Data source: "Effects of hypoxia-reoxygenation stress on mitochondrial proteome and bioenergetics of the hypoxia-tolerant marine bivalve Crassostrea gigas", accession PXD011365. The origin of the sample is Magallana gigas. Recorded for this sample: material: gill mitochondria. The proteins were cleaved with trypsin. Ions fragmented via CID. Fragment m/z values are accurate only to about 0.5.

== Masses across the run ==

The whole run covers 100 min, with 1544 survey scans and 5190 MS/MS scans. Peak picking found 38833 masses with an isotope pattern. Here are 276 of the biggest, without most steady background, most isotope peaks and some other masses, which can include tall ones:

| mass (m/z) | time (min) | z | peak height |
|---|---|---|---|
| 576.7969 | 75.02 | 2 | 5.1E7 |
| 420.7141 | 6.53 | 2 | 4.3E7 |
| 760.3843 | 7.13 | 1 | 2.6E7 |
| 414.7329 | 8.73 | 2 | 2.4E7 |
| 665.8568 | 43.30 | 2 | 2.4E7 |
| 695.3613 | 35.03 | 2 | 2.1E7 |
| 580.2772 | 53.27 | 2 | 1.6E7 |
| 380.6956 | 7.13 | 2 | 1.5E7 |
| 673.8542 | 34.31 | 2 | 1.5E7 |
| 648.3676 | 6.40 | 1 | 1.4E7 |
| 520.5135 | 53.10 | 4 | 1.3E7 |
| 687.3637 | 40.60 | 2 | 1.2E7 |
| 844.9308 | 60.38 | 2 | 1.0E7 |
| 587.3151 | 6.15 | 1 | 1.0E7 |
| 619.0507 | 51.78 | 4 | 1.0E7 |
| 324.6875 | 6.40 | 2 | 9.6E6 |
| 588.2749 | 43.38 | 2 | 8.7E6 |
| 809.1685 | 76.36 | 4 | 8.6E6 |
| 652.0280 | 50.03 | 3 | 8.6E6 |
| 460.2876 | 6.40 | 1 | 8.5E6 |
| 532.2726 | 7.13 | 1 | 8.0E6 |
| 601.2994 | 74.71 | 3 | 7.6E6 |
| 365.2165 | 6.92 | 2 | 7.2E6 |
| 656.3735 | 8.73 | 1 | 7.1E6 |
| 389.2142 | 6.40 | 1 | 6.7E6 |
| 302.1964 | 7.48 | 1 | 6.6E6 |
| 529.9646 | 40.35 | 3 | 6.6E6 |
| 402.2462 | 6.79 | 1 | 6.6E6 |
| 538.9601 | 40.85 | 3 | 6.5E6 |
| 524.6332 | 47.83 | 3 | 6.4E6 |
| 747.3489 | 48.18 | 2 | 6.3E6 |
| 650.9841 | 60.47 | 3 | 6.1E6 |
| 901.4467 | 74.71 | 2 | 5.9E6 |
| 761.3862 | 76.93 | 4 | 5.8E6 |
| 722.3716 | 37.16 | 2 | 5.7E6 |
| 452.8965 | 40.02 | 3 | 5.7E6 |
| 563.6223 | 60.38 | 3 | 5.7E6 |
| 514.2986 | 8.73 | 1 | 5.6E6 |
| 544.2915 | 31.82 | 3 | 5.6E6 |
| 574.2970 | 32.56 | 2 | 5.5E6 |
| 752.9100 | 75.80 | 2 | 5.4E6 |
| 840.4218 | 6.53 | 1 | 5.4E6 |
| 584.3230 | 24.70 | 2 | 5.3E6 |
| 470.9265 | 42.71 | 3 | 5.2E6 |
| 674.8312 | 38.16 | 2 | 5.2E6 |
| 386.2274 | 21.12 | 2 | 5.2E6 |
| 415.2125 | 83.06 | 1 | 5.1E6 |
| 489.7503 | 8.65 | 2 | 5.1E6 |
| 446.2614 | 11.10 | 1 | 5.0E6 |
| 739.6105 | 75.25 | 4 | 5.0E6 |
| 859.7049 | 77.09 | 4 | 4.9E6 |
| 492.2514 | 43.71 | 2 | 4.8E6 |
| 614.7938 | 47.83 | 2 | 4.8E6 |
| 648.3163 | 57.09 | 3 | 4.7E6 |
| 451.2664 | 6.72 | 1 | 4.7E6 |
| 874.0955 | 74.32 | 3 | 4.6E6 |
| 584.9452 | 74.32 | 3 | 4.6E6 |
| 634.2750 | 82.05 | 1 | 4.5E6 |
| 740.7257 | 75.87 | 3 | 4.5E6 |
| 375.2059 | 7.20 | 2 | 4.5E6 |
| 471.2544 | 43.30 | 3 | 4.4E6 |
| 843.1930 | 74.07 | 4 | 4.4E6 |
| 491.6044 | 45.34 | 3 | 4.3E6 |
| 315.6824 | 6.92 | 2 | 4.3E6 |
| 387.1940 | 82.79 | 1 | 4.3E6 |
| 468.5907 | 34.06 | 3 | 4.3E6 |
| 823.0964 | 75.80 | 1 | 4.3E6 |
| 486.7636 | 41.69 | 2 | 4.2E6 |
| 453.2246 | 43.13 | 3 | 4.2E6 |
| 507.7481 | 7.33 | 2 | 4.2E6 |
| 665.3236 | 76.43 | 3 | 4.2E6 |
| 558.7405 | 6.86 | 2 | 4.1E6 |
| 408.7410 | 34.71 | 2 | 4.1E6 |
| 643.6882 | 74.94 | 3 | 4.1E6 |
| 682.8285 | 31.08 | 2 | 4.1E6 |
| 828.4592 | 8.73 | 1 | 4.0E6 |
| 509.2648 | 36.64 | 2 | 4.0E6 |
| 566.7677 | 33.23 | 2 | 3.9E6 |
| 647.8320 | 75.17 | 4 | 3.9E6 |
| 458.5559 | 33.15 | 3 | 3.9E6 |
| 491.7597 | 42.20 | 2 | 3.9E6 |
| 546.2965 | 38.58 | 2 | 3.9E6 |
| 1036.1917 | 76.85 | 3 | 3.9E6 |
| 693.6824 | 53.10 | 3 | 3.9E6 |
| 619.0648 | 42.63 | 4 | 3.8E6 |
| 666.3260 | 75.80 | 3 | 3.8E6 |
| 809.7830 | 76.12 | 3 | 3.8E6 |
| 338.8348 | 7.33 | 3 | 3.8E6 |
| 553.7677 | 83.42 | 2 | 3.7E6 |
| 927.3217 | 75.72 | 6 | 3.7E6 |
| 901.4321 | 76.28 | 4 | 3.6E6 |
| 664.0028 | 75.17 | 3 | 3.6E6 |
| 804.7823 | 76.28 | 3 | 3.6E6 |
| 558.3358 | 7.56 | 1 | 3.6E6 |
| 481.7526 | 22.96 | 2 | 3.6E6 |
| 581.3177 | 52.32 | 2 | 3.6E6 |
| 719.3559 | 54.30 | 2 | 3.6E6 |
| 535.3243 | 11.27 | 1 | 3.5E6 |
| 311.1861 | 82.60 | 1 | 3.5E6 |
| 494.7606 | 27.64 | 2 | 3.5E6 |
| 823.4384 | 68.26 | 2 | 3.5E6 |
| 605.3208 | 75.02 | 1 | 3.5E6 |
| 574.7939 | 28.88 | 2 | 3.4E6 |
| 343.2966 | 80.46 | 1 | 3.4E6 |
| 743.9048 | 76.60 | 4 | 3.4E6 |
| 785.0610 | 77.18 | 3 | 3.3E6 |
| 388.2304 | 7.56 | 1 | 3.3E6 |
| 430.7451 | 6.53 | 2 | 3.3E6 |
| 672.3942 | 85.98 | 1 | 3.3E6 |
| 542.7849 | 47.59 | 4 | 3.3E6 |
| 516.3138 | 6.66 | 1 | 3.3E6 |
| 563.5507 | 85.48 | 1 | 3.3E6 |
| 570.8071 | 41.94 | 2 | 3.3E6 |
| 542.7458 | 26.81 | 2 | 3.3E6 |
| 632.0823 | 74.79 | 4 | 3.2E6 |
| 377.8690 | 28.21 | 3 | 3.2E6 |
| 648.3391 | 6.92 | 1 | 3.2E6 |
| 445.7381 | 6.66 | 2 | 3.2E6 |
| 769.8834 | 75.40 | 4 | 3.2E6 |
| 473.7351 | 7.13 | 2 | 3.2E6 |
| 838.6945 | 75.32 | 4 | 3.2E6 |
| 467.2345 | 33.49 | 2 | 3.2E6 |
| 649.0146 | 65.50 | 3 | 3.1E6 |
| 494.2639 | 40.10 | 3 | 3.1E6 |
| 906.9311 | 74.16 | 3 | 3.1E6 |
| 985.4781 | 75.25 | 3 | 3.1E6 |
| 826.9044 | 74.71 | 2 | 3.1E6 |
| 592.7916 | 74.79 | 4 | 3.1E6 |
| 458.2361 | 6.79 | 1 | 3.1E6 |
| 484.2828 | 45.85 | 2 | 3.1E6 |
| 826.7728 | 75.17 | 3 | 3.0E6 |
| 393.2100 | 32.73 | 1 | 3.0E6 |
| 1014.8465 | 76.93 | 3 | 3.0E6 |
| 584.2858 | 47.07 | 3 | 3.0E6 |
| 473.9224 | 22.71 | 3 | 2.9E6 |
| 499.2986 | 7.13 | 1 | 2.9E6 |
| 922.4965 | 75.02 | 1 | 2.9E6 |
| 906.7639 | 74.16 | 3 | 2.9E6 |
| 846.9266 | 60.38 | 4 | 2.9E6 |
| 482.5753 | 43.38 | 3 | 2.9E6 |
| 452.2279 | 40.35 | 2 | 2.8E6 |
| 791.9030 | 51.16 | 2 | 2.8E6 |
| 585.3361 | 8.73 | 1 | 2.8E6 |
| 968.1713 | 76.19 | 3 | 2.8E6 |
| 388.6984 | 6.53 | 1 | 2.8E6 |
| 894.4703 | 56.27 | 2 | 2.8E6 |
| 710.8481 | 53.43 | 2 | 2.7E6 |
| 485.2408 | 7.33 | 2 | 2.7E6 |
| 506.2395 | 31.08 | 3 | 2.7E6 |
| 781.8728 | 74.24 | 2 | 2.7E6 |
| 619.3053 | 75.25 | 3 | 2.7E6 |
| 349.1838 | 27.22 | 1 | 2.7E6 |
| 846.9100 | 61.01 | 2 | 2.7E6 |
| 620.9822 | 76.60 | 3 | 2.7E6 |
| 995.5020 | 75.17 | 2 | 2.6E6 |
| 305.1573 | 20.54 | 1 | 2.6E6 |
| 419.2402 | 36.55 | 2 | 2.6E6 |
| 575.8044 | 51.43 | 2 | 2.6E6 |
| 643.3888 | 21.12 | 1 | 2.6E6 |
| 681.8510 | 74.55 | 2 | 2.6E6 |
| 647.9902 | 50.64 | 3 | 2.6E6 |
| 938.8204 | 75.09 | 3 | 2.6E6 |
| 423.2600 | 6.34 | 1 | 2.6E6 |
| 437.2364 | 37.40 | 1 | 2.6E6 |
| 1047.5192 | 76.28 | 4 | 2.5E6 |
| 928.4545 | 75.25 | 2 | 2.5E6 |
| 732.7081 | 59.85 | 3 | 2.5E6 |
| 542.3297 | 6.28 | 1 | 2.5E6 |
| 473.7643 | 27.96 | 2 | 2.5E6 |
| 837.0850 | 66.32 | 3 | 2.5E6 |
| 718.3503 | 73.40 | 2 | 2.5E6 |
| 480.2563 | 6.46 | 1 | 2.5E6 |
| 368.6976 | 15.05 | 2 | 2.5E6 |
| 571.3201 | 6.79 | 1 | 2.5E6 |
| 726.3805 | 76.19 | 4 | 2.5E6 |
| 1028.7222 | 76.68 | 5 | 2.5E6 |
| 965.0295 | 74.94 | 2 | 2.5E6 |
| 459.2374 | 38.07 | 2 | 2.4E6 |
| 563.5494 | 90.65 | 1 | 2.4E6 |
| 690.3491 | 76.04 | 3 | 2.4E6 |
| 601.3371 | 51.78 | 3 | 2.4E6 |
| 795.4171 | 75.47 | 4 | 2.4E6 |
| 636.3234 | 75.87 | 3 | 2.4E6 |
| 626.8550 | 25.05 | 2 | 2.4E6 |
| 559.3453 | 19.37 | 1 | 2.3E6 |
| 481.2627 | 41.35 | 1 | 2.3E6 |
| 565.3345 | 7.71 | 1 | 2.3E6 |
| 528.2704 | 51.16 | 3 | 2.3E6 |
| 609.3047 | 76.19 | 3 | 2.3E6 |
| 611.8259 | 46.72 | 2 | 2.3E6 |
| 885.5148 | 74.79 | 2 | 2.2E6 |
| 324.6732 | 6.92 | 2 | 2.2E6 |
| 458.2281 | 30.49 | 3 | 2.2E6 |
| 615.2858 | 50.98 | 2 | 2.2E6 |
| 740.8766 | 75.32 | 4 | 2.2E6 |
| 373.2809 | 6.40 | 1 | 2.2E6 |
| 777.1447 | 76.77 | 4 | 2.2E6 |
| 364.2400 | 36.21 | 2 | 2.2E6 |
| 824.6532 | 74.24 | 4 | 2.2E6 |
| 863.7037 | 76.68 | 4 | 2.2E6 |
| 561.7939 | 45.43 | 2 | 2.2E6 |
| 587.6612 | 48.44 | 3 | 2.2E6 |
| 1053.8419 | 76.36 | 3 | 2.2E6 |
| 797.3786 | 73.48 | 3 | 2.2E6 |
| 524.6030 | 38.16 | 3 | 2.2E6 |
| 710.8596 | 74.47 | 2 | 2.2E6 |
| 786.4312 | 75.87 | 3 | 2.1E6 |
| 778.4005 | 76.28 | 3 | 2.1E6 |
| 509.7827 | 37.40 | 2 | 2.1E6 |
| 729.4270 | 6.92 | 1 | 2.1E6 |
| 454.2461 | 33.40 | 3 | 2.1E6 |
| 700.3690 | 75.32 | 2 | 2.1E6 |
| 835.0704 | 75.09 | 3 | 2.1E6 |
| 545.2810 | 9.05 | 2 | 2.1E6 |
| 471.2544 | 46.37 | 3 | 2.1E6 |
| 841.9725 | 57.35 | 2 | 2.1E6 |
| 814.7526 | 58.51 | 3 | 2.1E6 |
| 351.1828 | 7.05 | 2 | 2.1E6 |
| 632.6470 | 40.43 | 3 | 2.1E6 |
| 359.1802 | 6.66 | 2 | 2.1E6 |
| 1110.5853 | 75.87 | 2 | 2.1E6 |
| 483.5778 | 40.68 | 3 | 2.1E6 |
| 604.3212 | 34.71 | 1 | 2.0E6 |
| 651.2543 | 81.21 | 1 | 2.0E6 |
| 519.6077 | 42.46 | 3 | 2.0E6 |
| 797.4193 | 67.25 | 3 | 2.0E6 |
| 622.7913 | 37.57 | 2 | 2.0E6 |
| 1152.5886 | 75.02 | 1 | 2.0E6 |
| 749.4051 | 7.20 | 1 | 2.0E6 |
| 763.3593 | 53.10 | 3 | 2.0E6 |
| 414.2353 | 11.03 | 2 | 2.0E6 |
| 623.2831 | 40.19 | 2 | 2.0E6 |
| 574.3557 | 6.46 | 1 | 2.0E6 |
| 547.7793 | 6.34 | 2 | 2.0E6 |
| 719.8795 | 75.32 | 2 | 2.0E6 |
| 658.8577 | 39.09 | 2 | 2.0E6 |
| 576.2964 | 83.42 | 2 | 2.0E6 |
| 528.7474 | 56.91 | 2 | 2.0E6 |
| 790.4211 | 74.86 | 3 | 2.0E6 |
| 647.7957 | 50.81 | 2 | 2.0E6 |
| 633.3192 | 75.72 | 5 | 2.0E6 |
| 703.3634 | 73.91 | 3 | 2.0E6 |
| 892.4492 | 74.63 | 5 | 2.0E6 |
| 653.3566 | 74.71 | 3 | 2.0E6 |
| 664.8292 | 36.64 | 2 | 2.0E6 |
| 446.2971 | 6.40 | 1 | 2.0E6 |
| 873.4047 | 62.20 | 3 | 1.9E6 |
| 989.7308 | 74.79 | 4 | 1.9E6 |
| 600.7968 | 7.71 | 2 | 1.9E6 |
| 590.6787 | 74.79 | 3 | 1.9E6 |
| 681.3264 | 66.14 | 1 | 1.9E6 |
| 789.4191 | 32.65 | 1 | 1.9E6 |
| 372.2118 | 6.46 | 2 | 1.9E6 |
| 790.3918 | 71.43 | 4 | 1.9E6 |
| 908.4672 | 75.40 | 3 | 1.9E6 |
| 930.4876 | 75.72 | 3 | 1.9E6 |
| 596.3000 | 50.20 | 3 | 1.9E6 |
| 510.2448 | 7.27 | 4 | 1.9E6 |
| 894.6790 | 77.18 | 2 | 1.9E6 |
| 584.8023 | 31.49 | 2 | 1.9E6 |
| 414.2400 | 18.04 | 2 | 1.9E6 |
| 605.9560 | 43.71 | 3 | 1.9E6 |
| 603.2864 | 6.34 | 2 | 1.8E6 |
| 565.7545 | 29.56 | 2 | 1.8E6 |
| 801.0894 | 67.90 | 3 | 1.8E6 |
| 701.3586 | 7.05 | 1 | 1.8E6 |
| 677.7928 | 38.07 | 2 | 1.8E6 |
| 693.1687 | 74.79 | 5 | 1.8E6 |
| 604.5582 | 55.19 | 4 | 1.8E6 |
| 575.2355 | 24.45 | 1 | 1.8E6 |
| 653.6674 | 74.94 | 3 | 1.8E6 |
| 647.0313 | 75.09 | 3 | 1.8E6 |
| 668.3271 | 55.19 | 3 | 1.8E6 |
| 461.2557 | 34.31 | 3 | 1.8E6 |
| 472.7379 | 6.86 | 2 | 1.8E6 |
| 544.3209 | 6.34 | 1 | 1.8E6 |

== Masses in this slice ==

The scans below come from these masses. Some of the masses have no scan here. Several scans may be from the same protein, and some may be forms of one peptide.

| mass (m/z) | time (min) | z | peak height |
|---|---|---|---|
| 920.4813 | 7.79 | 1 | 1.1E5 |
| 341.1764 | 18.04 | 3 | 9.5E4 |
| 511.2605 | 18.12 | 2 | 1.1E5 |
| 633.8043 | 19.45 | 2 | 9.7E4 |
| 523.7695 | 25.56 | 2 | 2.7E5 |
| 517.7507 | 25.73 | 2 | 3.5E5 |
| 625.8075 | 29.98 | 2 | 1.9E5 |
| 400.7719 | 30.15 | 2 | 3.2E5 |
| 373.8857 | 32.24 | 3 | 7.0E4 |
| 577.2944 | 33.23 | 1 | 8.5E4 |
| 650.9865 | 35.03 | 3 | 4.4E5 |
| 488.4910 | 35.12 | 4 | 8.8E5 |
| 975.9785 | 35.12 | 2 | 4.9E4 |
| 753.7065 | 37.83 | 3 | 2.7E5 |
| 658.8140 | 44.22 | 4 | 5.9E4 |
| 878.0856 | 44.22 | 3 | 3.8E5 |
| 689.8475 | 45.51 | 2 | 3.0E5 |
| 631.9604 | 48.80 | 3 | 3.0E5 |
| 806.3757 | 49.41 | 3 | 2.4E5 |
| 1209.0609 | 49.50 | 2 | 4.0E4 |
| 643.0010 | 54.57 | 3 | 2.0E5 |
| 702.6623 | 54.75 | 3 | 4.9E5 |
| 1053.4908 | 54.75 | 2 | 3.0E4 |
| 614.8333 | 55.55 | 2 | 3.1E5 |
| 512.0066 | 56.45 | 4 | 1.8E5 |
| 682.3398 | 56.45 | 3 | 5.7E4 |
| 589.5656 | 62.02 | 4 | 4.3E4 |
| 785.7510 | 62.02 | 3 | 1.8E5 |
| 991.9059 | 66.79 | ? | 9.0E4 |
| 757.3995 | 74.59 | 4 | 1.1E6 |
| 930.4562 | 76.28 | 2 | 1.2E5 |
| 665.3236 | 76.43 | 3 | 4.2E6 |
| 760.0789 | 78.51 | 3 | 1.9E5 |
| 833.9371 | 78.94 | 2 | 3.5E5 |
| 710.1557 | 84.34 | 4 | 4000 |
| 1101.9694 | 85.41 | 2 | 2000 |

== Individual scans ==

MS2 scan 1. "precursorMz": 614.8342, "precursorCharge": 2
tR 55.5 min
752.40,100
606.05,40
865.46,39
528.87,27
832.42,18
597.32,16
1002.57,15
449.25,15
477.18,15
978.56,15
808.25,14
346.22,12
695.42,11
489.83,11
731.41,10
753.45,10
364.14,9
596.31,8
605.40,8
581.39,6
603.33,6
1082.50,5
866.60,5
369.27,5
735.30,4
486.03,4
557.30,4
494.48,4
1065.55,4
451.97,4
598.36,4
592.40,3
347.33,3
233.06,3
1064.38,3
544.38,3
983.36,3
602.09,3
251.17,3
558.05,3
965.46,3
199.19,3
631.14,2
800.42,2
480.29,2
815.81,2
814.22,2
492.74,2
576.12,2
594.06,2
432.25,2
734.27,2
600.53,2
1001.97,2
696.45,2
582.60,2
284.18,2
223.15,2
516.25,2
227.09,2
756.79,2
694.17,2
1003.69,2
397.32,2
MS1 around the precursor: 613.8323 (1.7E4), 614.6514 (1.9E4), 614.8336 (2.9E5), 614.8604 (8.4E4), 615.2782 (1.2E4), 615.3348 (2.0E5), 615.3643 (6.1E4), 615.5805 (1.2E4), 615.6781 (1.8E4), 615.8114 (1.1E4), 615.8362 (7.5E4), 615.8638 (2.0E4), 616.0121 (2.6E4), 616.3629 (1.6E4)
Peak annotations:
- 223.15: a2
- 233.06: b2-H2O
- 251.17: b2
- 346.22: b3-H2O
- 364.14: b3
- 449.25: a4
- 477.18: b4
- 489.83: y9²⁺
- 516.25: b5-H2O
- 581.39: y5
- 606.05: p-H2O²⁺
- 695.42: y6
- 696.45: y6 iso1
- 734.27: y7-H2O
- 752.40: y7
- 753.45: y7 iso1
- 865.46: y8
- 866.60: y8 iso1
- 965.46: b9-H2O
- 978.56: y9
- 983.36: b9
- 1082.50: b10
Sequence: YSLIGNSFTVK (confident, 99%)
Source protein: Plasminogen (A0A8W8I5I6, Magallana gigas)

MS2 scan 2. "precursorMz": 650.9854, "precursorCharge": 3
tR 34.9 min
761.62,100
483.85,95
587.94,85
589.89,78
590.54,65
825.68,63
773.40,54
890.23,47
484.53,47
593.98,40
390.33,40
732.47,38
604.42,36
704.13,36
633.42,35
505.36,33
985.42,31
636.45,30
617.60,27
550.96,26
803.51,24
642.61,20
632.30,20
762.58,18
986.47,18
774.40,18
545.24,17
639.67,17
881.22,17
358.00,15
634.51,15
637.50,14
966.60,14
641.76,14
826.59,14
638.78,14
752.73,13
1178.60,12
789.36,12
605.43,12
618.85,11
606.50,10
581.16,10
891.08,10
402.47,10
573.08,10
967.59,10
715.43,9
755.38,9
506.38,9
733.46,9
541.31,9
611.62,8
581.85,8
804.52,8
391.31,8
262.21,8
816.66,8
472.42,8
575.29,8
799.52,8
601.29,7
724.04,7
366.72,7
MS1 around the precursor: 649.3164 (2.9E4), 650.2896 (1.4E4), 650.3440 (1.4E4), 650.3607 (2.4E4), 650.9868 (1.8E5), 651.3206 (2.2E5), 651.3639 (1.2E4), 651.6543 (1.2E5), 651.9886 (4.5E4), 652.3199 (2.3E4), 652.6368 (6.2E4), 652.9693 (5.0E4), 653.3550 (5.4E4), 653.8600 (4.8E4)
Peak annotations:
- 262.21: y2
- 366.72: y6²⁺
- 390.33: y3
- 391.31: y3 iso1
- 402.47: y7²⁺
- 483.85: y8²⁺
- 505.36: y4
- 506.38: y4 iso1
- 541.31: y9²⁺
- 545.24: b5
- 550.96: y14³⁺
- 589.89: y10²⁺
- 593.98: y15³⁺
- 601.29: b11-H2O²⁺
- 604.42: y5
- 605.43: y5 iso1
- 617.60: y16³⁺
- 704.13: y12²⁺
- 724.04: b13²⁺
- 732.47: y6
- 733.46: y6 iso1
- 755.38: b7-H2O
- 761.62: y13²⁺
- 773.40: b7
- 774.40: b7 iso1
- 803.51: y7
- 804.52: y7 iso1
- 816.66: y14-H2O²⁺
- 825.68: y14²⁺
- 890.23: y15²⁺
- 966.60: y8
- 967.59: y8 iso1
- 985.42: b9
- 986.47: b9 iso1
- 1178.60: y10
Sequence: TAEKDDIPDYAQVDKSR (confident, 99%)
Source protein: Integrin alpha-4 (CGI_10023513, K1QIL4, Magallana gigas)

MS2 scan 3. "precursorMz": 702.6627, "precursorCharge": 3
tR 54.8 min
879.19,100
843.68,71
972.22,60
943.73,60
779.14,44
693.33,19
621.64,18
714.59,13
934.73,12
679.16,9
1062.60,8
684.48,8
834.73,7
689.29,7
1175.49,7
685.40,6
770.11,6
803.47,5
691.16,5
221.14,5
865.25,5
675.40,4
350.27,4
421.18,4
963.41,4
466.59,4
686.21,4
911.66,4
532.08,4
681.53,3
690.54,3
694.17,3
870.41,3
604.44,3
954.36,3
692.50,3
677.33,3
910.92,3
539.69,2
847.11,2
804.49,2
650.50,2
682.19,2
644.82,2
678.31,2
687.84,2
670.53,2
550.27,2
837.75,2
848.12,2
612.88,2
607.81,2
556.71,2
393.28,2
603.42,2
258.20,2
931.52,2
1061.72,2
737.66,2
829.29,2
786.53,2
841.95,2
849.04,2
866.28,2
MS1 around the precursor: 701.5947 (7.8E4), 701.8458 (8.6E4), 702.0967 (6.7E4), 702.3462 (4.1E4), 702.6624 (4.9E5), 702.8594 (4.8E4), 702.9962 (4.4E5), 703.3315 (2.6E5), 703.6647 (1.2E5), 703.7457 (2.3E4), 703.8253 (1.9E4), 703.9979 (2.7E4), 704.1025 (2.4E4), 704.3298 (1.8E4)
Peak annotations:
- 221.14: b2
- 350.27: b3
- 421.18: b4
- 550.27: b5
- 604.44: y5
- 621.64: y10²⁺
- 675.40: y6
- 679.16: y11²⁺ or b6
- 714.59: y12²⁺
- 779.14: y13²⁺
- 803.47: y7
- 804.49: y7 iso1
- 843.68: y14²⁺
- 865.25: b8
- 866.28: b8 iso1
- 879.19: y15²⁺
- 934.73: y16-H2O²⁺
- 943.73: y16²⁺
- 972.22: y17²⁺
- 1175.49: b10
Sequence: YGEAEEAN(deam)YFKQANELTK (probable, 90%)
Source protein: NADH-ubiquinone oxidoreductase 75 kDa subunit, mitochondrial (CGI_10021398, K1RIT6, Magallana gigas)

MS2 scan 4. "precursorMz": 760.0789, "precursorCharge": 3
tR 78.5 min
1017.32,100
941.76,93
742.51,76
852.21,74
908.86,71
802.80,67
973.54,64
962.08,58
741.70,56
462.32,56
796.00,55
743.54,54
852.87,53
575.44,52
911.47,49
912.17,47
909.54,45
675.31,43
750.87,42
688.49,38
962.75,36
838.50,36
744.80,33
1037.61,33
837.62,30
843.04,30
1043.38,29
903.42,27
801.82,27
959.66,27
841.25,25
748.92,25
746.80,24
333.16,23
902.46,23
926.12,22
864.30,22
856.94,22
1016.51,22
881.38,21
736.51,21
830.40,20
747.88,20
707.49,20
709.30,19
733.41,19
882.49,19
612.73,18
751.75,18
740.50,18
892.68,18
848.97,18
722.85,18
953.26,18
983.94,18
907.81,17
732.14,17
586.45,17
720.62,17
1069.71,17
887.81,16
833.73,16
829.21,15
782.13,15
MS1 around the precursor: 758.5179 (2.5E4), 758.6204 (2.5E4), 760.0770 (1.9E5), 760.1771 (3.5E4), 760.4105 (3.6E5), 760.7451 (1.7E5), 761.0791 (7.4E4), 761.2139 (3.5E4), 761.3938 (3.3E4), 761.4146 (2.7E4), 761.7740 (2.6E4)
Peak annotations:
- 333.16: y3
- 462.32: y4
- 575.44: y5
- 586.45: b5-H2O
- 675.31: b6
- 688.49: y6
- 796.00: b14²⁺
- 802.80: y14²⁺
- 829.21: y15-H2O²⁺
- 852.87: b15²⁺
- 911.47: y16²⁺
- 953.26: y17-H2O²⁺
- 962.08: y17²⁺
- 973.54: b17²⁺
- 1017.32: b18²⁺
- 1037.61: y9
Sequence: (ac)-VDVTFAPLRSLSDFLLESAR (confident, 99%)
Source protein: PRA1 family protein (CGI_10011950, K1Q8N8, Magallana gigas)

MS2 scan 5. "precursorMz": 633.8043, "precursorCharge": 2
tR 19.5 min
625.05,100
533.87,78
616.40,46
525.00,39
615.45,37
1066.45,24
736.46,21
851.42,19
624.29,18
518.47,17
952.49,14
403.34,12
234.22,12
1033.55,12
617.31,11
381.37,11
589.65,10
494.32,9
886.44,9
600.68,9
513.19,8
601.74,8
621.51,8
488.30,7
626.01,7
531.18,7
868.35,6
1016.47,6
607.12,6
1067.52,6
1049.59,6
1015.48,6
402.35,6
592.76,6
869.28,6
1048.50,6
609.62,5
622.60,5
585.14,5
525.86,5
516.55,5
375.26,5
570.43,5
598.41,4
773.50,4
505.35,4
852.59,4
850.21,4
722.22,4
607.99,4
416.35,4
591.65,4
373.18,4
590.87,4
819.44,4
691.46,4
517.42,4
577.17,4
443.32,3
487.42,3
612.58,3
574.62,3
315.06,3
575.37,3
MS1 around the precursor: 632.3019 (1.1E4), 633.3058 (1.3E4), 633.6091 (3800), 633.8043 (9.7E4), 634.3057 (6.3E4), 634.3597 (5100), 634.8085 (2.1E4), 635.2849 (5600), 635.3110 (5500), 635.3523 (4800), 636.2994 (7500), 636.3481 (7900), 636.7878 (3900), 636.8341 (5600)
Peak annotations:
- 234.22: y2
- 381.37: y3
- 416.35: b4
- 494.32: y4
- 513.19: b5-H2O
- 525.00: y9-H2O²⁺
- 533.87: y9²⁺
- 625.05: p-H2O²⁺
- 736.46: y6
- 773.50: b7
- 851.42: y7
- 852.59: y7 iso1
- 886.44: b8
- 952.49: y8
- 1015.48: b9-H2O
- 1016.47: b9-NH3
- 1033.55: b9
- 1048.50: y9-H2O
- 1049.59: y9-NH3
- 1066.45: y9
- 1067.52: y9 iso1
Sequence: SINTDNQLM(ox)SK (confident, 99%)
Source protein: Poly [ADP-ribose] polymerase (A0A8W8I2B4, Magallana gigas)

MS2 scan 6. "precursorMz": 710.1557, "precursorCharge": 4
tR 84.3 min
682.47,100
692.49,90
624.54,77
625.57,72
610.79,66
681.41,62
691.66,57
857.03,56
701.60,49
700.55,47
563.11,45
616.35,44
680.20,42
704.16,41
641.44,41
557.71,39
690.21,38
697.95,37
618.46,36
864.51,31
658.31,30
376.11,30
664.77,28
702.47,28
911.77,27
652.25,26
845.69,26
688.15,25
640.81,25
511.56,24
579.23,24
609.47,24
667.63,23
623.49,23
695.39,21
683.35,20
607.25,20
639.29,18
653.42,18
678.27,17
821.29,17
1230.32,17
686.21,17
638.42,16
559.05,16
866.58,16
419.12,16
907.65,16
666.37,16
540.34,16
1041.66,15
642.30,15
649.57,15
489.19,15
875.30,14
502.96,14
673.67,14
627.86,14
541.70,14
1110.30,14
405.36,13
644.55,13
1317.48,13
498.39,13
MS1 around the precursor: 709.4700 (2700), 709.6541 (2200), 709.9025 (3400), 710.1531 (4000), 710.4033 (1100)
Peak annotations: no assignments
Sequence: unassigned

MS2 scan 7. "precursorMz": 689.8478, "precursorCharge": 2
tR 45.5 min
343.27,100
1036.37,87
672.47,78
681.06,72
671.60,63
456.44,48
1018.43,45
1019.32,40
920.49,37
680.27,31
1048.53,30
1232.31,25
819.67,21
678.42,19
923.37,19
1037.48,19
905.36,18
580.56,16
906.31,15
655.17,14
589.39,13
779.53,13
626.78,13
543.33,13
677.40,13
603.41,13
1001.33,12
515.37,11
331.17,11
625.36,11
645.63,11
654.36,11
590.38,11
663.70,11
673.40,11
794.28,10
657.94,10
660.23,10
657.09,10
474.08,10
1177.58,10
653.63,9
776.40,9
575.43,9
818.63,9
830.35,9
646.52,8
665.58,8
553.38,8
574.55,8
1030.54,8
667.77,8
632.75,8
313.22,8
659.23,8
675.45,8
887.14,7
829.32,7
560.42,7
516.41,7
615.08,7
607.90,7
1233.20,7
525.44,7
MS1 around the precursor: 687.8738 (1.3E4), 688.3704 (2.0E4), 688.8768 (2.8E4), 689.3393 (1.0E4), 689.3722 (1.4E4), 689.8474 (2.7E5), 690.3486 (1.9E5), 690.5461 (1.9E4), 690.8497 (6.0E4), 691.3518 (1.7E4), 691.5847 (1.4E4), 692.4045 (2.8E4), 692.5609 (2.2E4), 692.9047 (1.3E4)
Peak annotations:
- 313.22: b3-H2O
- 331.17: b3
- 343.27: y3
- 456.44: y4
- 543.33: b5-NH3
- 560.42: b5
- 589.39: y10²⁺
- 603.41: y5
- 632.75: y11²⁺
- 681.06: p-H2O²⁺
- 776.40: b7
- 819.67: y7
- 905.36: b8-H2O
- 920.49: y8
- 923.37: b8
- 1018.43: b9-H2O
- 1030.54: y9-H2O
- 1036.37: b9
- 1037.48: b9 iso1
- 1048.53: y9
- 1177.58: y10
Sequence: NSEQTESFLPVK (confident, 99%)
Source protein: Equilibrative nucleoside transporter 3 (A0A8W8IL64, Magallana gigas)

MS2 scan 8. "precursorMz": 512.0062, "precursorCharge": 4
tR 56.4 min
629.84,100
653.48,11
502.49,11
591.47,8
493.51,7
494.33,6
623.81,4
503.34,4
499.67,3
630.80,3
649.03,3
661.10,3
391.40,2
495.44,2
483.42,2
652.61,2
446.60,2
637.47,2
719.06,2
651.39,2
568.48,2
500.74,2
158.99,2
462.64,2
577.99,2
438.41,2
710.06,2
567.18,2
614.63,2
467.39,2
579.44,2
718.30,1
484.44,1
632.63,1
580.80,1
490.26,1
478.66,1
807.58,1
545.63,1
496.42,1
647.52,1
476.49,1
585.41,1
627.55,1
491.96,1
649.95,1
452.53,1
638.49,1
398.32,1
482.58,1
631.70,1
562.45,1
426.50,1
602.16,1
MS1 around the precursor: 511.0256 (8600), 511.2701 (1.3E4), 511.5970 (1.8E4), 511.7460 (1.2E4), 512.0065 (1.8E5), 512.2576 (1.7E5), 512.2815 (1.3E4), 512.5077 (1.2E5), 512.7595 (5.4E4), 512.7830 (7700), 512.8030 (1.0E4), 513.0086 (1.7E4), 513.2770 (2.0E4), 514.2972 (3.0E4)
Peak annotations:
- 391.40: y6²⁺
- 502.49: b9²⁺
- 591.47: y14³⁺
- 629.84: y15³⁺
- 653.48: y16³⁺
Sequence: SADSNRLFLMEYDDIKK (confident, 99%)
Source protein: protein-tyrosine-phosphatase (A0A8W8J8L1, Magallana gigas)

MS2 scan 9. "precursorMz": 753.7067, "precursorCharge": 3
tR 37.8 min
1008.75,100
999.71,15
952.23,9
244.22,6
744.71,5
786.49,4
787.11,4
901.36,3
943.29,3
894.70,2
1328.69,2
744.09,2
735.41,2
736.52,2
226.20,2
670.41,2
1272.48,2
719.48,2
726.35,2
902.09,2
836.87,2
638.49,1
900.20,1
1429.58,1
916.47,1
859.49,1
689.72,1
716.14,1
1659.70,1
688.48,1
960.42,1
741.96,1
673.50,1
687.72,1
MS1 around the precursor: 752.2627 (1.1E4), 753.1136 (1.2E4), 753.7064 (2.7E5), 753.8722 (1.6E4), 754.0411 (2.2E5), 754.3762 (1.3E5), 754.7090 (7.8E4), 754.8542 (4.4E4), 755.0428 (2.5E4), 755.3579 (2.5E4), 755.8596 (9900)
Peak annotations:
- 226.20: y2-H2O
- 786.49: y16²⁺
- 901.36: y18²⁺
- 916.47: y9
- 943.29: b9
- 952.23: y19²⁺
- 999.71: b20-H2O²⁺
- 1008.75: b20²⁺
- 1272.48: b12
Sequence: (ac)-ADKTETPSALTDAGGTDVKDPK (probable, 90%)
Source protein: DFDF domain-containing protein (A0A8W8J5Z8, Magallana gigas)

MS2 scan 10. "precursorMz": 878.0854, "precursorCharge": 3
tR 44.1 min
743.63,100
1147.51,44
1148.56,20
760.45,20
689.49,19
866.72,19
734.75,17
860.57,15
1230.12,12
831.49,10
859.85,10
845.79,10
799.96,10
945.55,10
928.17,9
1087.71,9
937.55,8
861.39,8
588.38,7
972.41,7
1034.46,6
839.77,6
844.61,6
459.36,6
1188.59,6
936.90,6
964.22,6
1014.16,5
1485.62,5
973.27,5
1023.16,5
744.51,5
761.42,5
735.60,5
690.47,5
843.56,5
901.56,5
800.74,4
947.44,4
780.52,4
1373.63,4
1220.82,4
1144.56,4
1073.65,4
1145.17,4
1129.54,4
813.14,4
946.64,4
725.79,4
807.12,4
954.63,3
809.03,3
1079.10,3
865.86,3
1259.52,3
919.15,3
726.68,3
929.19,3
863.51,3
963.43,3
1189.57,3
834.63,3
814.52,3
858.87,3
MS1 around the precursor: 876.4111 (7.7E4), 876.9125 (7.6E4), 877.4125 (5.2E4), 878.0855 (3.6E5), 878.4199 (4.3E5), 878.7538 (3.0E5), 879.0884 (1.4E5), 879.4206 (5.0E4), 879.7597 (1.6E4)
Peak annotations:
- 459.36: y4
- 588.38: y5
- 689.49: y6
- 690.47: y6 iso1
- 743.63: y14²⁺
- 760.45: y7
- 761.42: y7 iso1
- 780.52: b15²⁺
- 799.96: y15²⁺
- 831.49: y8
- 844.61: b16²⁺
- 860.57: b8
- 861.39: b8 iso1
- 901.56: b17²⁺
- 928.17: b18-H2O²⁺
- 936.90: b18²⁺
- 945.55: y9
- 946.64: y9 iso1
- 947.44: b9
- 972.41: b19²⁺
- 1023.16: b20²⁺
- 1034.46: b10
- 1073.65: y10
- 1087.71: b21²⁺
- 1144.56: b22²⁺
- 1147.51: b11
- 1148.56: b11 iso1
- 1188.59: y11
- 1189.57: y11 iso1
- 1373.63: b13
Sequence: SKATEDDISSLPEADQNAATENGIR (confident, 99%)
Source protein: Translocating chain-associated membrane protein (A0A8W8NPU0, Magallana gigas)

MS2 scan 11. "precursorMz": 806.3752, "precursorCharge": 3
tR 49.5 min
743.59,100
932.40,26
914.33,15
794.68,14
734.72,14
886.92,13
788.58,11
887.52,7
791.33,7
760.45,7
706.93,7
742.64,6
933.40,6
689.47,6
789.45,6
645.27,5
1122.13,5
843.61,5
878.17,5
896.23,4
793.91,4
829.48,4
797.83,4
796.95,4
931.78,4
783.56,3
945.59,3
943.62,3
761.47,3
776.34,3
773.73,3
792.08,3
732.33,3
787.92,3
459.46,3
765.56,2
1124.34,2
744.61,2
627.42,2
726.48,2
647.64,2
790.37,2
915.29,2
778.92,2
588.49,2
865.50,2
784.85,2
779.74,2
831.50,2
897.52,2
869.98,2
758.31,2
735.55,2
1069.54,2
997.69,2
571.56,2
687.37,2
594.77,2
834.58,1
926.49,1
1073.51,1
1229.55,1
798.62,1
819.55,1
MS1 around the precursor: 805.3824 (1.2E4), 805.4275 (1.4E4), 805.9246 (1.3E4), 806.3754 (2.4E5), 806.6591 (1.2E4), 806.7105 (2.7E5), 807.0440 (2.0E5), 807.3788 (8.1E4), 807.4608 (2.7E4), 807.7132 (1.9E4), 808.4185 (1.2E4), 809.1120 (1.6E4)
Relative to scan 10, the neutral mass is about 215.13 Da lighter. The peaks in common include that scan's y4, y5, y6, y7, y9 and y14²⁺. Shifted by that mass, divided by the ion's charge: that scan's b8 to 645.27 (b6 here), b9 to 732.33 (b7 here), b11 to 932.40 (b9 here), b17²⁺ to 793.91 (b15²⁺ here), b18²⁺ to 829.48 (b16²⁺ here).
Peak annotations:
- 459.46: y4
- 588.49: y5
- 645.27: b6
- 689.47: y6
- 732.33: b7
- 734.72: y14-H2O²⁺ or y14-NH3²⁺
- 743.59: y14²⁺
- 760.45: y7
- 761.47: y7 iso1
- 793.91: b15²⁺
- 829.48: b16²⁺
- 843.61: y16²⁺
- 886.92: y17²⁺
- 914.33: b9-H2O
- 915.29: b9-H2O iso1
- 932.40: b9
- 933.40: b9 iso1
- 943.62: y18²⁺
- 945.59: y9
- 1122.13: b22²⁺
Sequence: ATEDDISSLPEADQNAATENGIR (confident, 99%)
Source protein: Translocating chain-associated membrane protein (A0A8W8NPU0, Magallana gigas)

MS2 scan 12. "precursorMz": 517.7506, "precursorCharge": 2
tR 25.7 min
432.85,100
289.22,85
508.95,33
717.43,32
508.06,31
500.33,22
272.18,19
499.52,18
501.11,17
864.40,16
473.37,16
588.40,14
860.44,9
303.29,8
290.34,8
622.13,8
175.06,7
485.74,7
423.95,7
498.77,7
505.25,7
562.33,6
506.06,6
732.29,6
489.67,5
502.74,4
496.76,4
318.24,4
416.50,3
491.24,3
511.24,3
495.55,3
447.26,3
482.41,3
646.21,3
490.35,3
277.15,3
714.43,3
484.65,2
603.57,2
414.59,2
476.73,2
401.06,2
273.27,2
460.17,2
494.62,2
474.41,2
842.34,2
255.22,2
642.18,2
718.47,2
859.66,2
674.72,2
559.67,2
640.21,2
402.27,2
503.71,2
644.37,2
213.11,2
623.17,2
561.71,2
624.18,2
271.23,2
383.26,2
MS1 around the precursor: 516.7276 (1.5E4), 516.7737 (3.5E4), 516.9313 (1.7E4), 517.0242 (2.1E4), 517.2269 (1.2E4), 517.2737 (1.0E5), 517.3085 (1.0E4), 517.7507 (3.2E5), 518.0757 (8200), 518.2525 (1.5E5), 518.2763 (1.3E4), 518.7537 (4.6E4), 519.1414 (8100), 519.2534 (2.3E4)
Peak annotations:
- 175.06: y1
- 303.29: y2
- 318.24: b3
- 432.85: y7²⁺
- 447.26: b4
- 473.37: y4
- 474.41: y4 iso1
- 508.95: p-H2O²⁺
- 562.33: b5
- 588.40: y5
- 714.43: b7-H2O
- 717.43: y6
- 718.47: y6 iso1
- 860.44: b8
- 864.40: y7
Sequence: GLM(ox)EDGLQR (confident, 99%)
Source protein: Cadherin domain-containing protein (A0A8W8I371, Magallana gigas)

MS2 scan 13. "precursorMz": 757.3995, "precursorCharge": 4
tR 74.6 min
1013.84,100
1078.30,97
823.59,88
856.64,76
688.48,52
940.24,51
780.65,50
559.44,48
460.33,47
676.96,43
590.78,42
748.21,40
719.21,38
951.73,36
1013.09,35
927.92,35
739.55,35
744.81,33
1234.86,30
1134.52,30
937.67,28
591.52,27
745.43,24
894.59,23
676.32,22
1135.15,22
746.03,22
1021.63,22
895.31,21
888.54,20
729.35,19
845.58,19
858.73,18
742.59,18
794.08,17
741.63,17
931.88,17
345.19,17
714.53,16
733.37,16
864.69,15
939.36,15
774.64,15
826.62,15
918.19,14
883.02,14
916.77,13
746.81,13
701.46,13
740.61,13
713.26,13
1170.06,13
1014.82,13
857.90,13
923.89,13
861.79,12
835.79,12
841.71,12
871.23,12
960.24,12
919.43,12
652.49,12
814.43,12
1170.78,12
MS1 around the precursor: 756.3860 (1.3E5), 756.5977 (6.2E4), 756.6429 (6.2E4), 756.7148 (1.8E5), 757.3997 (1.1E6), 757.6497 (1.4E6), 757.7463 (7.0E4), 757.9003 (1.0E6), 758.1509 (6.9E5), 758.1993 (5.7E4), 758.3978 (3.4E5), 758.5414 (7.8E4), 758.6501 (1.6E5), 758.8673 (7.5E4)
Peak annotations:
- 345.19: y3
- 460.33: y4
- 559.44: y5
- 688.48: y6
- 719.21: b20³⁺
- 780.65: b22³⁺
- 814.43: y22³⁺
- 823.59: b23³⁺
- 871.23: y24³⁺
- 927.92: b26³⁺
- 951.73: b27³⁺
- 1021.63: b19²⁺
- 1078.30: b20²⁺
- 1134.52: b21²⁺
- 1170.06: b22²⁺
- 1234.86: b23²⁺
Sequence: SEAEGLLDSGIKNQQKVDELLAEVDVAR (confident, 99%)
Source protein: Laminin subunit gamma-1 (A0A8W8L3F9, Magallana gigas)

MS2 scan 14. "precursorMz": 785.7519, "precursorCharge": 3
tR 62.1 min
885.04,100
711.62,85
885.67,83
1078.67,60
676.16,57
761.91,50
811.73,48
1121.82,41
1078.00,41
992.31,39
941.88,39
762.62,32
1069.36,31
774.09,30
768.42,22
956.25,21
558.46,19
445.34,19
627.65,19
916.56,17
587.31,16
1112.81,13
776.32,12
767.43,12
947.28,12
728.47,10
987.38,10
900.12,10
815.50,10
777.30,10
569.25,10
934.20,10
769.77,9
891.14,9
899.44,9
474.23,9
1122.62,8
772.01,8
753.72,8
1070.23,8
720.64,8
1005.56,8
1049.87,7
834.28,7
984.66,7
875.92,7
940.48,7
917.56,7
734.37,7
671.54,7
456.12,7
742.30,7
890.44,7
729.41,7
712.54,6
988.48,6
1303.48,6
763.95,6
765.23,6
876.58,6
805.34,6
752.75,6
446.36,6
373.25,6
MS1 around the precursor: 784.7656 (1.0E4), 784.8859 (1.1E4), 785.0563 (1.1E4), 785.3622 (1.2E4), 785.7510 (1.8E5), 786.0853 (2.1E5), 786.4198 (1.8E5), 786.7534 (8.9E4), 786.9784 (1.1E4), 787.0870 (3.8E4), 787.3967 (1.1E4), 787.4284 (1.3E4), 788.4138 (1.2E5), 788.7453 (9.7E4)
Peak annotations:
- 373.25: b4
- 445.34: y4
- 446.36: y4 iso1
- 474.23: b5
- 558.46: y5
- 569.25: b6-H2O
- 587.31: b6
- 627.65: y12²⁺
- 671.54: y6
- 676.16: y13²⁺
- 711.62: y14²⁺
- 720.64: b14²⁺
- 728.47: y7
- 734.37: b7
- 761.91: y15²⁺
- 811.73: y16²⁺
- 815.50: y8
- 885.04: y17²⁺
- 899.44: b18²⁺ or y9-NH3
- 916.56: y9
- 917.56: y9 iso1
- 941.88: y18²⁺
- 947.28: b19-H2O²⁺
- 956.25: b19²⁺
- 984.66: b20²⁺
- 987.38: y10 or b10-H2O
- 992.31: y19²⁺
- 1005.56: b10
- 1049.87: y20²⁺
- 1078.00: y21²⁺
- 1112.81: y22-H2O²⁺
- 1121.82: y22²⁺
Sequence: ISGDTIFVTAPHEATSGIIGVNR (confident, 99%)
Source protein: Clathrin heavy chain (A0A8W8KCV2, Magallana gigas)

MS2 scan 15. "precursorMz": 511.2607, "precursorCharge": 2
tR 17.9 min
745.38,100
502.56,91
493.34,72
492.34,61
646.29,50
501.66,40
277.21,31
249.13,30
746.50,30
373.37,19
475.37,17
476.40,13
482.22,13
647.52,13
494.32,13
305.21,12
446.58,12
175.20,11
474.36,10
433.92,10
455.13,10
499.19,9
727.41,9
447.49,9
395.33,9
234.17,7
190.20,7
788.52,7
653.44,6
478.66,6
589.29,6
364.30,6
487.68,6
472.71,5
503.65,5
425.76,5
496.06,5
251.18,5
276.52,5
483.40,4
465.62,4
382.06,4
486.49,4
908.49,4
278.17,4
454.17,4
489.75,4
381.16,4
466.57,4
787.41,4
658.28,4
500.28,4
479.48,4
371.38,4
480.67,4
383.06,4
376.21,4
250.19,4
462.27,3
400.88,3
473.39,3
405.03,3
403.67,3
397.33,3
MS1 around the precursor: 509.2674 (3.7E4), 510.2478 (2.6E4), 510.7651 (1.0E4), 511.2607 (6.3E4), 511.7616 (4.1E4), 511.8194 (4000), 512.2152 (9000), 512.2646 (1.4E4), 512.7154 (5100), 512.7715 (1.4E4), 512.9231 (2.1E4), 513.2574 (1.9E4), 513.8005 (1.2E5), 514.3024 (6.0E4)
Peak annotations:
- 234.17: y2
- 249.13: a2
- 277.21: b2
- 371.38: y3
- 373.37: y7²⁺
- 376.21: b3
- 455.13: y8²⁺
- 502.56: p-H2O²⁺
- 589.29: y5
- 646.29: y6
- 727.41: y7-H2O
- 745.38: y7
- 746.50: y7 iso1
- 788.52: b7
- 908.49: y8
Sequence: LYVGSMHSK (confident, 99%)
Source protein: ATPase subunit 6 (Q9T7K7, Magallana gigas)

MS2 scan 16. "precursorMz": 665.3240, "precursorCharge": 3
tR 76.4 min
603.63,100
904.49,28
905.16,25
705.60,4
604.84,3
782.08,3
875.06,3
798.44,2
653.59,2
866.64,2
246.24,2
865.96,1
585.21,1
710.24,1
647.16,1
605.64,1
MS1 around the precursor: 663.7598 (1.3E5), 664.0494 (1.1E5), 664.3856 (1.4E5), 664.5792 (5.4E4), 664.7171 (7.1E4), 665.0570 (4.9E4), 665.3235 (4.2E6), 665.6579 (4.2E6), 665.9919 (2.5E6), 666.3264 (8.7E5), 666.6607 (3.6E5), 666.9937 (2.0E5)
Peak annotations:
- 585.21: b5
- 603.63: y16³⁺
- 705.60: y13²⁺
- 798.44: y14²⁺
- 875.06: b16²⁺
- 904.49: y16²⁺
Sequence: GEPDWGGLDDLLHDLDVK (possible, 60%); alternatively another sequence or form (possible, 40%)
Source protein: Integrin alpha-4 (CGI_10023513, K1QIL4, Magallana gigas), if the peptide is right

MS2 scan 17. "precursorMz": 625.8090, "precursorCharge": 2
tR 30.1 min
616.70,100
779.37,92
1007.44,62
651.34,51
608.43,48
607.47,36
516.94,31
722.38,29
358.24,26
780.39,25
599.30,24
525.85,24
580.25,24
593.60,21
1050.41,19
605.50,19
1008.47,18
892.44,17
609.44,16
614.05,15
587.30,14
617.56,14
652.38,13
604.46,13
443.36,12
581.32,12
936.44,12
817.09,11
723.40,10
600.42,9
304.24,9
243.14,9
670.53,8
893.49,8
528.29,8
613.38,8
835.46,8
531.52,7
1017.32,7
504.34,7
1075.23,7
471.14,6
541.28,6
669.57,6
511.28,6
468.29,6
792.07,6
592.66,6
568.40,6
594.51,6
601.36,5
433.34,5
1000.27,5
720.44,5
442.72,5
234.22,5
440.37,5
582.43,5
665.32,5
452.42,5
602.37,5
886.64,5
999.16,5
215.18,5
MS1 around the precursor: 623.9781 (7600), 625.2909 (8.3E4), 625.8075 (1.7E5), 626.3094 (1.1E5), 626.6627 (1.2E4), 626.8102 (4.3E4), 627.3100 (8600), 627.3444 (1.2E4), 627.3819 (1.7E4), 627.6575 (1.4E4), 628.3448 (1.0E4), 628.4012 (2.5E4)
Relative to scan 5, the neutral mass is about 15.99 Da lighter. Recurring here: scan 5's y2. Shifted by that mass: that scan's b9 to 1017.32, y6 to 720.44, y7 to 835.46, y8 to 936.44, y9 to 1050.41.
Peak annotations:
- 234.22: y2
- 516.94: y9-H2O²⁺
- 525.85: y9²⁺
- 616.70: p-H2O²⁺
- 720.44: y6
- 835.46: y7
- 936.44: y8
- 1017.32: b9
- 1050.41: y9
Sequence: SINTDNQLMSK (confident, 99%)
Source protein: Poly [ADP-ribose] polymerase (A0A8W8I2B4, Magallana gigas)

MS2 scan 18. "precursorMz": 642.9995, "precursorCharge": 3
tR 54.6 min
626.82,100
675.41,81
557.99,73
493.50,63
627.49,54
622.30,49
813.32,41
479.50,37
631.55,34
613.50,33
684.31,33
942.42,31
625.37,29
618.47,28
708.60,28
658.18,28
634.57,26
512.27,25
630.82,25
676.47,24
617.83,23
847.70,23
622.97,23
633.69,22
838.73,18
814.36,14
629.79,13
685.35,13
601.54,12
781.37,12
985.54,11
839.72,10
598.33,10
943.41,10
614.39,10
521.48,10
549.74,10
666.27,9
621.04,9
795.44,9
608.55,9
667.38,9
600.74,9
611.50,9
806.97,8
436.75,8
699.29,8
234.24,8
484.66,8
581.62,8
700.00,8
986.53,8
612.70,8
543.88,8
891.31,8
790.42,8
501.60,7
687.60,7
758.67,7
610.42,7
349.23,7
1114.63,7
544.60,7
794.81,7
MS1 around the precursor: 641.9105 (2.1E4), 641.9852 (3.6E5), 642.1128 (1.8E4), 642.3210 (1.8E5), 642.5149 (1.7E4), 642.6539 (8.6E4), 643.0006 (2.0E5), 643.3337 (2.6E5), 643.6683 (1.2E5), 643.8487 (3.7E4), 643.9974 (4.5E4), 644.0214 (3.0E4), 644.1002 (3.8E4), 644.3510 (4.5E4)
Peak annotations:
- 234.24: y2
- 349.23: y3
- 493.50: b9²⁺
- 512.27: y4
- 521.48: y9²⁺
- 557.99: b10²⁺
- 613.50: b11-H2O²⁺ or y5
- 617.83: y11-H2O²⁺
- 622.30: b11²⁺
- 626.82: y11²⁺
- 658.18: b12²⁺
- 666.27: y6-H2O
- 675.41: b6
- 676.47: b6 iso1
- 684.31: y6
- 685.35: y6 iso1
- 708.60: b13²⁺
- 813.32: y7
- 814.36: y7 iso1
- 847.70: b15²⁺
- 942.42: y8
- 943.41: y8 iso1
- 985.54: b9
- 986.53: b9 iso1
- 1114.63: b10
Sequence: TPIHLIPNVEEATYDSK (confident, 99%)
Source protein: Lysophosphatidic acid phosphatase type 6 (A0A8W8P0T4, Magallana gigas)

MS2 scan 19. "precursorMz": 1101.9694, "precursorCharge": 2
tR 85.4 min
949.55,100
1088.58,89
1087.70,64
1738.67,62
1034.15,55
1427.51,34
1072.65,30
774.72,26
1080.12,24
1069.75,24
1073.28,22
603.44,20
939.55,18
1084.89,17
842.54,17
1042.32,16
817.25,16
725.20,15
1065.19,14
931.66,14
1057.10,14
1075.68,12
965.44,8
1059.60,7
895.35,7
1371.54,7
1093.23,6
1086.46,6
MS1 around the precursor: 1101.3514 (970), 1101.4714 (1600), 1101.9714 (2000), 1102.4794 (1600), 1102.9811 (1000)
Peak annotations: no assignments
Sequence: none found

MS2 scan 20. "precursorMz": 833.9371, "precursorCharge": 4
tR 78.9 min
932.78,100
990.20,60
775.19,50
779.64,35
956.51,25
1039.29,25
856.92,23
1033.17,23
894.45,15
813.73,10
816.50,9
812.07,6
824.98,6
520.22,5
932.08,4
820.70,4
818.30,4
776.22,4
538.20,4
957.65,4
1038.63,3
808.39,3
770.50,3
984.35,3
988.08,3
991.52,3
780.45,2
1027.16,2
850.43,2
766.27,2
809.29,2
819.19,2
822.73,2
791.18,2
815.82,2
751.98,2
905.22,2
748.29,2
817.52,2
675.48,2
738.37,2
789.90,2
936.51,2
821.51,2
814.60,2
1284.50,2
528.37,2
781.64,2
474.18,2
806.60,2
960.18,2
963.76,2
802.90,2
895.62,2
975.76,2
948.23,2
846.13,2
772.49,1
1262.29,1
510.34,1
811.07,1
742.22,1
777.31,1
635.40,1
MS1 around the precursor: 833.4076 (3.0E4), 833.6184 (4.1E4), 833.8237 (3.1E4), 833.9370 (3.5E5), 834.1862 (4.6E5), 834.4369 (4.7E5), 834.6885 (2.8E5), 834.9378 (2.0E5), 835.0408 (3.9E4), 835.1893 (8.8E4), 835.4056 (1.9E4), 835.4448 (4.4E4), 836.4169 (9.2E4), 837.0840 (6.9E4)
Peak annotations:
- 520.22: b5-H2O
- 538.20: b5
- 766.27: b7
- 856.92: y22³⁺
- 894.45: y23³⁺
- 932.78: y24³⁺
- 956.51: y25³⁺
- 990.20: y26³⁺
- 1039.29: y27³⁺
Sequence: AFM(ox)TADLPNELIELLEKIVLDSSVFSEHR (probable, 85%); alternatively another sequence or form (unlikely, 15%)
Source protein: Clathrin heavy chain (A0A8W8KCV2, Magallana gigas)

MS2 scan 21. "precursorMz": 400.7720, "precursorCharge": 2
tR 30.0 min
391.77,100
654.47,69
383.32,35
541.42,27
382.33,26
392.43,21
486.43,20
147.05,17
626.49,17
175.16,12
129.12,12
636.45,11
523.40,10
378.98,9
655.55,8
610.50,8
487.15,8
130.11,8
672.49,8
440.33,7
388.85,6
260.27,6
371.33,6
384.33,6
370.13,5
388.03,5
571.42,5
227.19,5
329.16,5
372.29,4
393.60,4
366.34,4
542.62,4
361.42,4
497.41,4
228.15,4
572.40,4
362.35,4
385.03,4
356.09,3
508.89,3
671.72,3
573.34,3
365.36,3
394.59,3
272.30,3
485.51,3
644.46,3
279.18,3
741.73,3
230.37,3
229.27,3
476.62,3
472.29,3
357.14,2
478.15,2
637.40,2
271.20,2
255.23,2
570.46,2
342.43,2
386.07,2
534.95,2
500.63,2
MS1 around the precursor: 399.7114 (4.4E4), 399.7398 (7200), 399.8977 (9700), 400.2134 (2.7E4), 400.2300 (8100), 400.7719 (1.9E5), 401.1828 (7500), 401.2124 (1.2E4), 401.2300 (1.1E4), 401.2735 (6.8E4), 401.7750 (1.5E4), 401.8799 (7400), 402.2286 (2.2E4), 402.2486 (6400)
Peak annotations: no assignments
Sequence: none found

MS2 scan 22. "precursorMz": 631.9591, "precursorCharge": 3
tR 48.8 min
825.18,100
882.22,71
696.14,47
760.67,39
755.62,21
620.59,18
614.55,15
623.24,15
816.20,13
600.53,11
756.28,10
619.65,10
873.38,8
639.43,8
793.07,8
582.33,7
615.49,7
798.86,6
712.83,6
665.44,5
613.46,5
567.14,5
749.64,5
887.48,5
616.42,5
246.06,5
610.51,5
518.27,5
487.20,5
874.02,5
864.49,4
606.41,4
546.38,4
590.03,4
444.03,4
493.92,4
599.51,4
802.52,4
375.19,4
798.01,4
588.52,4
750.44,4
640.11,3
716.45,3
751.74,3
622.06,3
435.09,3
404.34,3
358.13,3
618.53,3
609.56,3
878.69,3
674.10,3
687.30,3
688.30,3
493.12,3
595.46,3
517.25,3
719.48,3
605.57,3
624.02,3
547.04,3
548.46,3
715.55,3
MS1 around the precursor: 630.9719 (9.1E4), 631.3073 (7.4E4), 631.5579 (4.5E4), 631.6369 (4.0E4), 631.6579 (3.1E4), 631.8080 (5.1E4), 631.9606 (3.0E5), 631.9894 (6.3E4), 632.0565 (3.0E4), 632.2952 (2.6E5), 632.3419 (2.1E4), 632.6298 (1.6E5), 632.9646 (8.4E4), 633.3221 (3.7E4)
Peak annotations:
- 246.06: b2
- 375.19: b3
- 404.34: y3
- 606.41: y5
- 696.14: y11²⁺
- 719.48: y6
- 760.67: y12²⁺
- 816.20: y13-H2O²⁺ or y13-NH3²⁺
- 825.18: y13²⁺
- 873.38: y14-NH3²⁺ or y14-H2O²⁺
- 882.22: y14²⁺
Sequence: MNEEINEEWISDKTR (confident, 99%)
Source protein: NADH-ubiquinone oxidoreductase 75 kDa subunit, mitochondrial (CGI_10021398, K1RIT6, Magallana gigas)

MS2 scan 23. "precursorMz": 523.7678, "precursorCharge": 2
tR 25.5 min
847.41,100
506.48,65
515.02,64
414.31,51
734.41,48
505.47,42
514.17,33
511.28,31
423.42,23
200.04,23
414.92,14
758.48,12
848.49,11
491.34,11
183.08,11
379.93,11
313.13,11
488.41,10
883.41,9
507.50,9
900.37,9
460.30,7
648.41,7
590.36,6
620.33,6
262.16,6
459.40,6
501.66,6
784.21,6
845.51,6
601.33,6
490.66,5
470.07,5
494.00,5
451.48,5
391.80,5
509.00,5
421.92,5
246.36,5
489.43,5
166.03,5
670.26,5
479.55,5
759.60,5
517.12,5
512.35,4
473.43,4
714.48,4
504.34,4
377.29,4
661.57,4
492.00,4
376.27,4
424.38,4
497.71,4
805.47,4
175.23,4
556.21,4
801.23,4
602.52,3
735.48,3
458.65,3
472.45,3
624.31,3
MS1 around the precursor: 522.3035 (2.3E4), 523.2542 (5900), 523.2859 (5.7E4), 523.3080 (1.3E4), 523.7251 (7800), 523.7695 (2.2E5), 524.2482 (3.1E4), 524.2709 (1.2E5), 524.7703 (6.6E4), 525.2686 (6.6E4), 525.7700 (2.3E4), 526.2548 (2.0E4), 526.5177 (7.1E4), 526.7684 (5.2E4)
Peak annotations:
- 183.08: b2-NH3
- 200.04: b2
- 313.13: b3
- 377.29: y3
- 488.41: y8²⁺
- 491.34: y4
- 515.02: p-H2O²⁺
- 556.21: b5
- 620.33: y5
- 670.26: b6
- 734.41: y6
- 735.48: y6 iso1
- 847.41: y7
- 848.49: y7 iso1
- 883.41: b8-NH3
- 900.37: b8
Sequence: AQLNENMVK (confident, 99%)
Source protein: Clathrin heavy chain (A0A8W8KCV2, Magallana gigas)

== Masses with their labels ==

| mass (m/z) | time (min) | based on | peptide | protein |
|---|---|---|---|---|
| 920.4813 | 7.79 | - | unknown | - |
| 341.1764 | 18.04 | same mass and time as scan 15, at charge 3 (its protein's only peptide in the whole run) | LYVGSMHSK | ATPase subunit 6 (Q9T7K7) (rests on one peptide) |
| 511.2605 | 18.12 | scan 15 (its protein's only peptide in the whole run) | LYVGSMHSK | ATPase subunit 6 (Q9T7K7) (rests on one peptide) |
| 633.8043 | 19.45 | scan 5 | SINTDNQLM(ox)SK | Poly [ADP-ribose] polymerase (A0A8W8I2B4) |
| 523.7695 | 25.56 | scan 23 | AQLNENMVK | Clathrin heavy chain (A0A8W8KCV2) |
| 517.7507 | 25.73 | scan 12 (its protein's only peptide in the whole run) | GLM(ox)EDGLQR | Cadherin domain-containing protein (A0A8W8I371) (rests on one peptide) |
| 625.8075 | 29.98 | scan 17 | SINTDNQLMSK | Poly [ADP-ribose] polymerase (A0A8W8I2B4) |
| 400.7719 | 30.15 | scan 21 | unknown | - |
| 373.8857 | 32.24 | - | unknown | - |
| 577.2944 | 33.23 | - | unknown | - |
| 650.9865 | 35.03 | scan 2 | TAEKDDIPDYAQVDKSR | Integrin alpha-4 (K1QIL4) |
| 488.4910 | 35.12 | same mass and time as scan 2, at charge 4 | TAEKDDIPDYAQVDKSR | Integrin alpha-4 (K1QIL4) |
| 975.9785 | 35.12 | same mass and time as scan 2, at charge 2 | TAEKDDIPDYAQVDKSR | Integrin alpha-4 (K1QIL4) |
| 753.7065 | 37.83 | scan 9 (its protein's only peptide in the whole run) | (ac)-ADKTETPSALTDAGGTDVKDPK | DFDF domain-containing protein (A0A8W8J5Z8) (rests on one peptide) |
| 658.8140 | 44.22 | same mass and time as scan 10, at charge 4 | SKATEDDISSLPEADQNAATENGIR | Translocating chain-associated membrane protein (A0A8W8NPU0) |
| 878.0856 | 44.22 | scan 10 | SKATEDDISSLPEADQNAATENGIR | Translocating chain-associated membrane protein (A0A8W8NPU0) |
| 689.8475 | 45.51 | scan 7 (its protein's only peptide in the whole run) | NSEQTESFLPVK | Equilibrative nucleoside transporter 3 (A0A8W8IL64) (rests on one peptide) |
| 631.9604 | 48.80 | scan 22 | MNEEINEEWISDKTR | NADH-ubiquinone oxidoreductase 75 kDa subunit, mitochondrial (K1RIT6) |
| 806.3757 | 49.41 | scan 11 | ATEDDISSLPEADQNAATENGIR | Translocating chain-associated membrane protein (A0A8W8NPU0) |
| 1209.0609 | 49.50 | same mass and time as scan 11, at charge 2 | ATEDDISSLPEADQNAATENGIR | Translocating chain-associated membrane protein (A0A8W8NPU0) |
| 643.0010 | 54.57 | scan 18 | TPIHLIPNVEEATYDSK | Lysophosphatidic acid phosphatase type 6 (A0A8W8P0T4) |
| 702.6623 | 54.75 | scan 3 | YGEAEEAN(deam)YFKQANELTK | NADH-ubiquinone oxidoreductase 75 kDa subunit, mitochondrial (K1RIT6) |
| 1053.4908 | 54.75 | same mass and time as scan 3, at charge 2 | YGEAEEAN(deam)YFKQANELTK | NADH-ubiquinone oxidoreductase 75 kDa subunit, mitochondrial (K1RIT6) |
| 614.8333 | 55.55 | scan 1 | YSLIGNSFTVK | Plasminogen (A0A8W8I5I6) |
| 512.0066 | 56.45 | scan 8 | SADSNRLFLMEYDDIKK | protein-tyrosine-phosphatase (A0A8W8J8L1) |
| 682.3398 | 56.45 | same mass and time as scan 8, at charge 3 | SADSNRLFLMEYDDIKK | protein-tyrosine-phosphatase (A0A8W8J8L1) |
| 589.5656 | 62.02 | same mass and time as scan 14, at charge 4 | ISGDTIFVTAPHEATSGIIGVNR | Clathrin heavy chain (A0A8W8KCV2) |
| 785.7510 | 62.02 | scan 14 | ISGDTIFVTAPHEATSGIIGVNR | Clathrin heavy chain (A0A8W8KCV2) |
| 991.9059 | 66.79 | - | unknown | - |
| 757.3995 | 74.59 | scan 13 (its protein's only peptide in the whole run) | SEAEGLLDSGIKNQQKVDELLAEVDVAR | Laminin subunit gamma-1 (A0A8W8L3F9) (rests on one peptide) |
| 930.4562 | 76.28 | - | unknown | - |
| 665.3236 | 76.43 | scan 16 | GEPDWGGLDDLLHDLDVK (uncertain) | Integrin alpha-4 (K1QIL4), if the peptide is right |
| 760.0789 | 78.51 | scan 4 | (ac)-VDVTFAPLRSLSDFLLESAR | PRA1 family protein (K1Q8N8) |
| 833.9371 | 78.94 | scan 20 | AFM(ox)TADLPNELIELLEKIVLDSSVFSEHR | Clathrin heavy chain (A0A8W8KCV2) |
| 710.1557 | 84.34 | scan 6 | unknown | - |
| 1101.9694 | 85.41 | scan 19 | unknown | - |

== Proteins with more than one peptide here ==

- Scans 3 and 22: 2 peptides of NADH-ubiquinone oxidoreductase 75 kDa subunit, mitochondrial (CGI_10021398, K1RIT6, Magallana gigas). These scans cover residues 283-297 and 662-679 of its 729 residues.
- Scans 10 and 11: 2 peptides of Translocating chain-associated membrane protein (A0A8W8NPU0, Magallana gigas). These scans cover residues 341-365 of its 372 residues.
- Scans 14, 20 and 23: 3 peptides of Clathrin heavy chain (A0A8W8KCV2, Magallana gigas). These scans cover residues 304-326, 1000-1028 and 1120-1128 of its 1686 residues.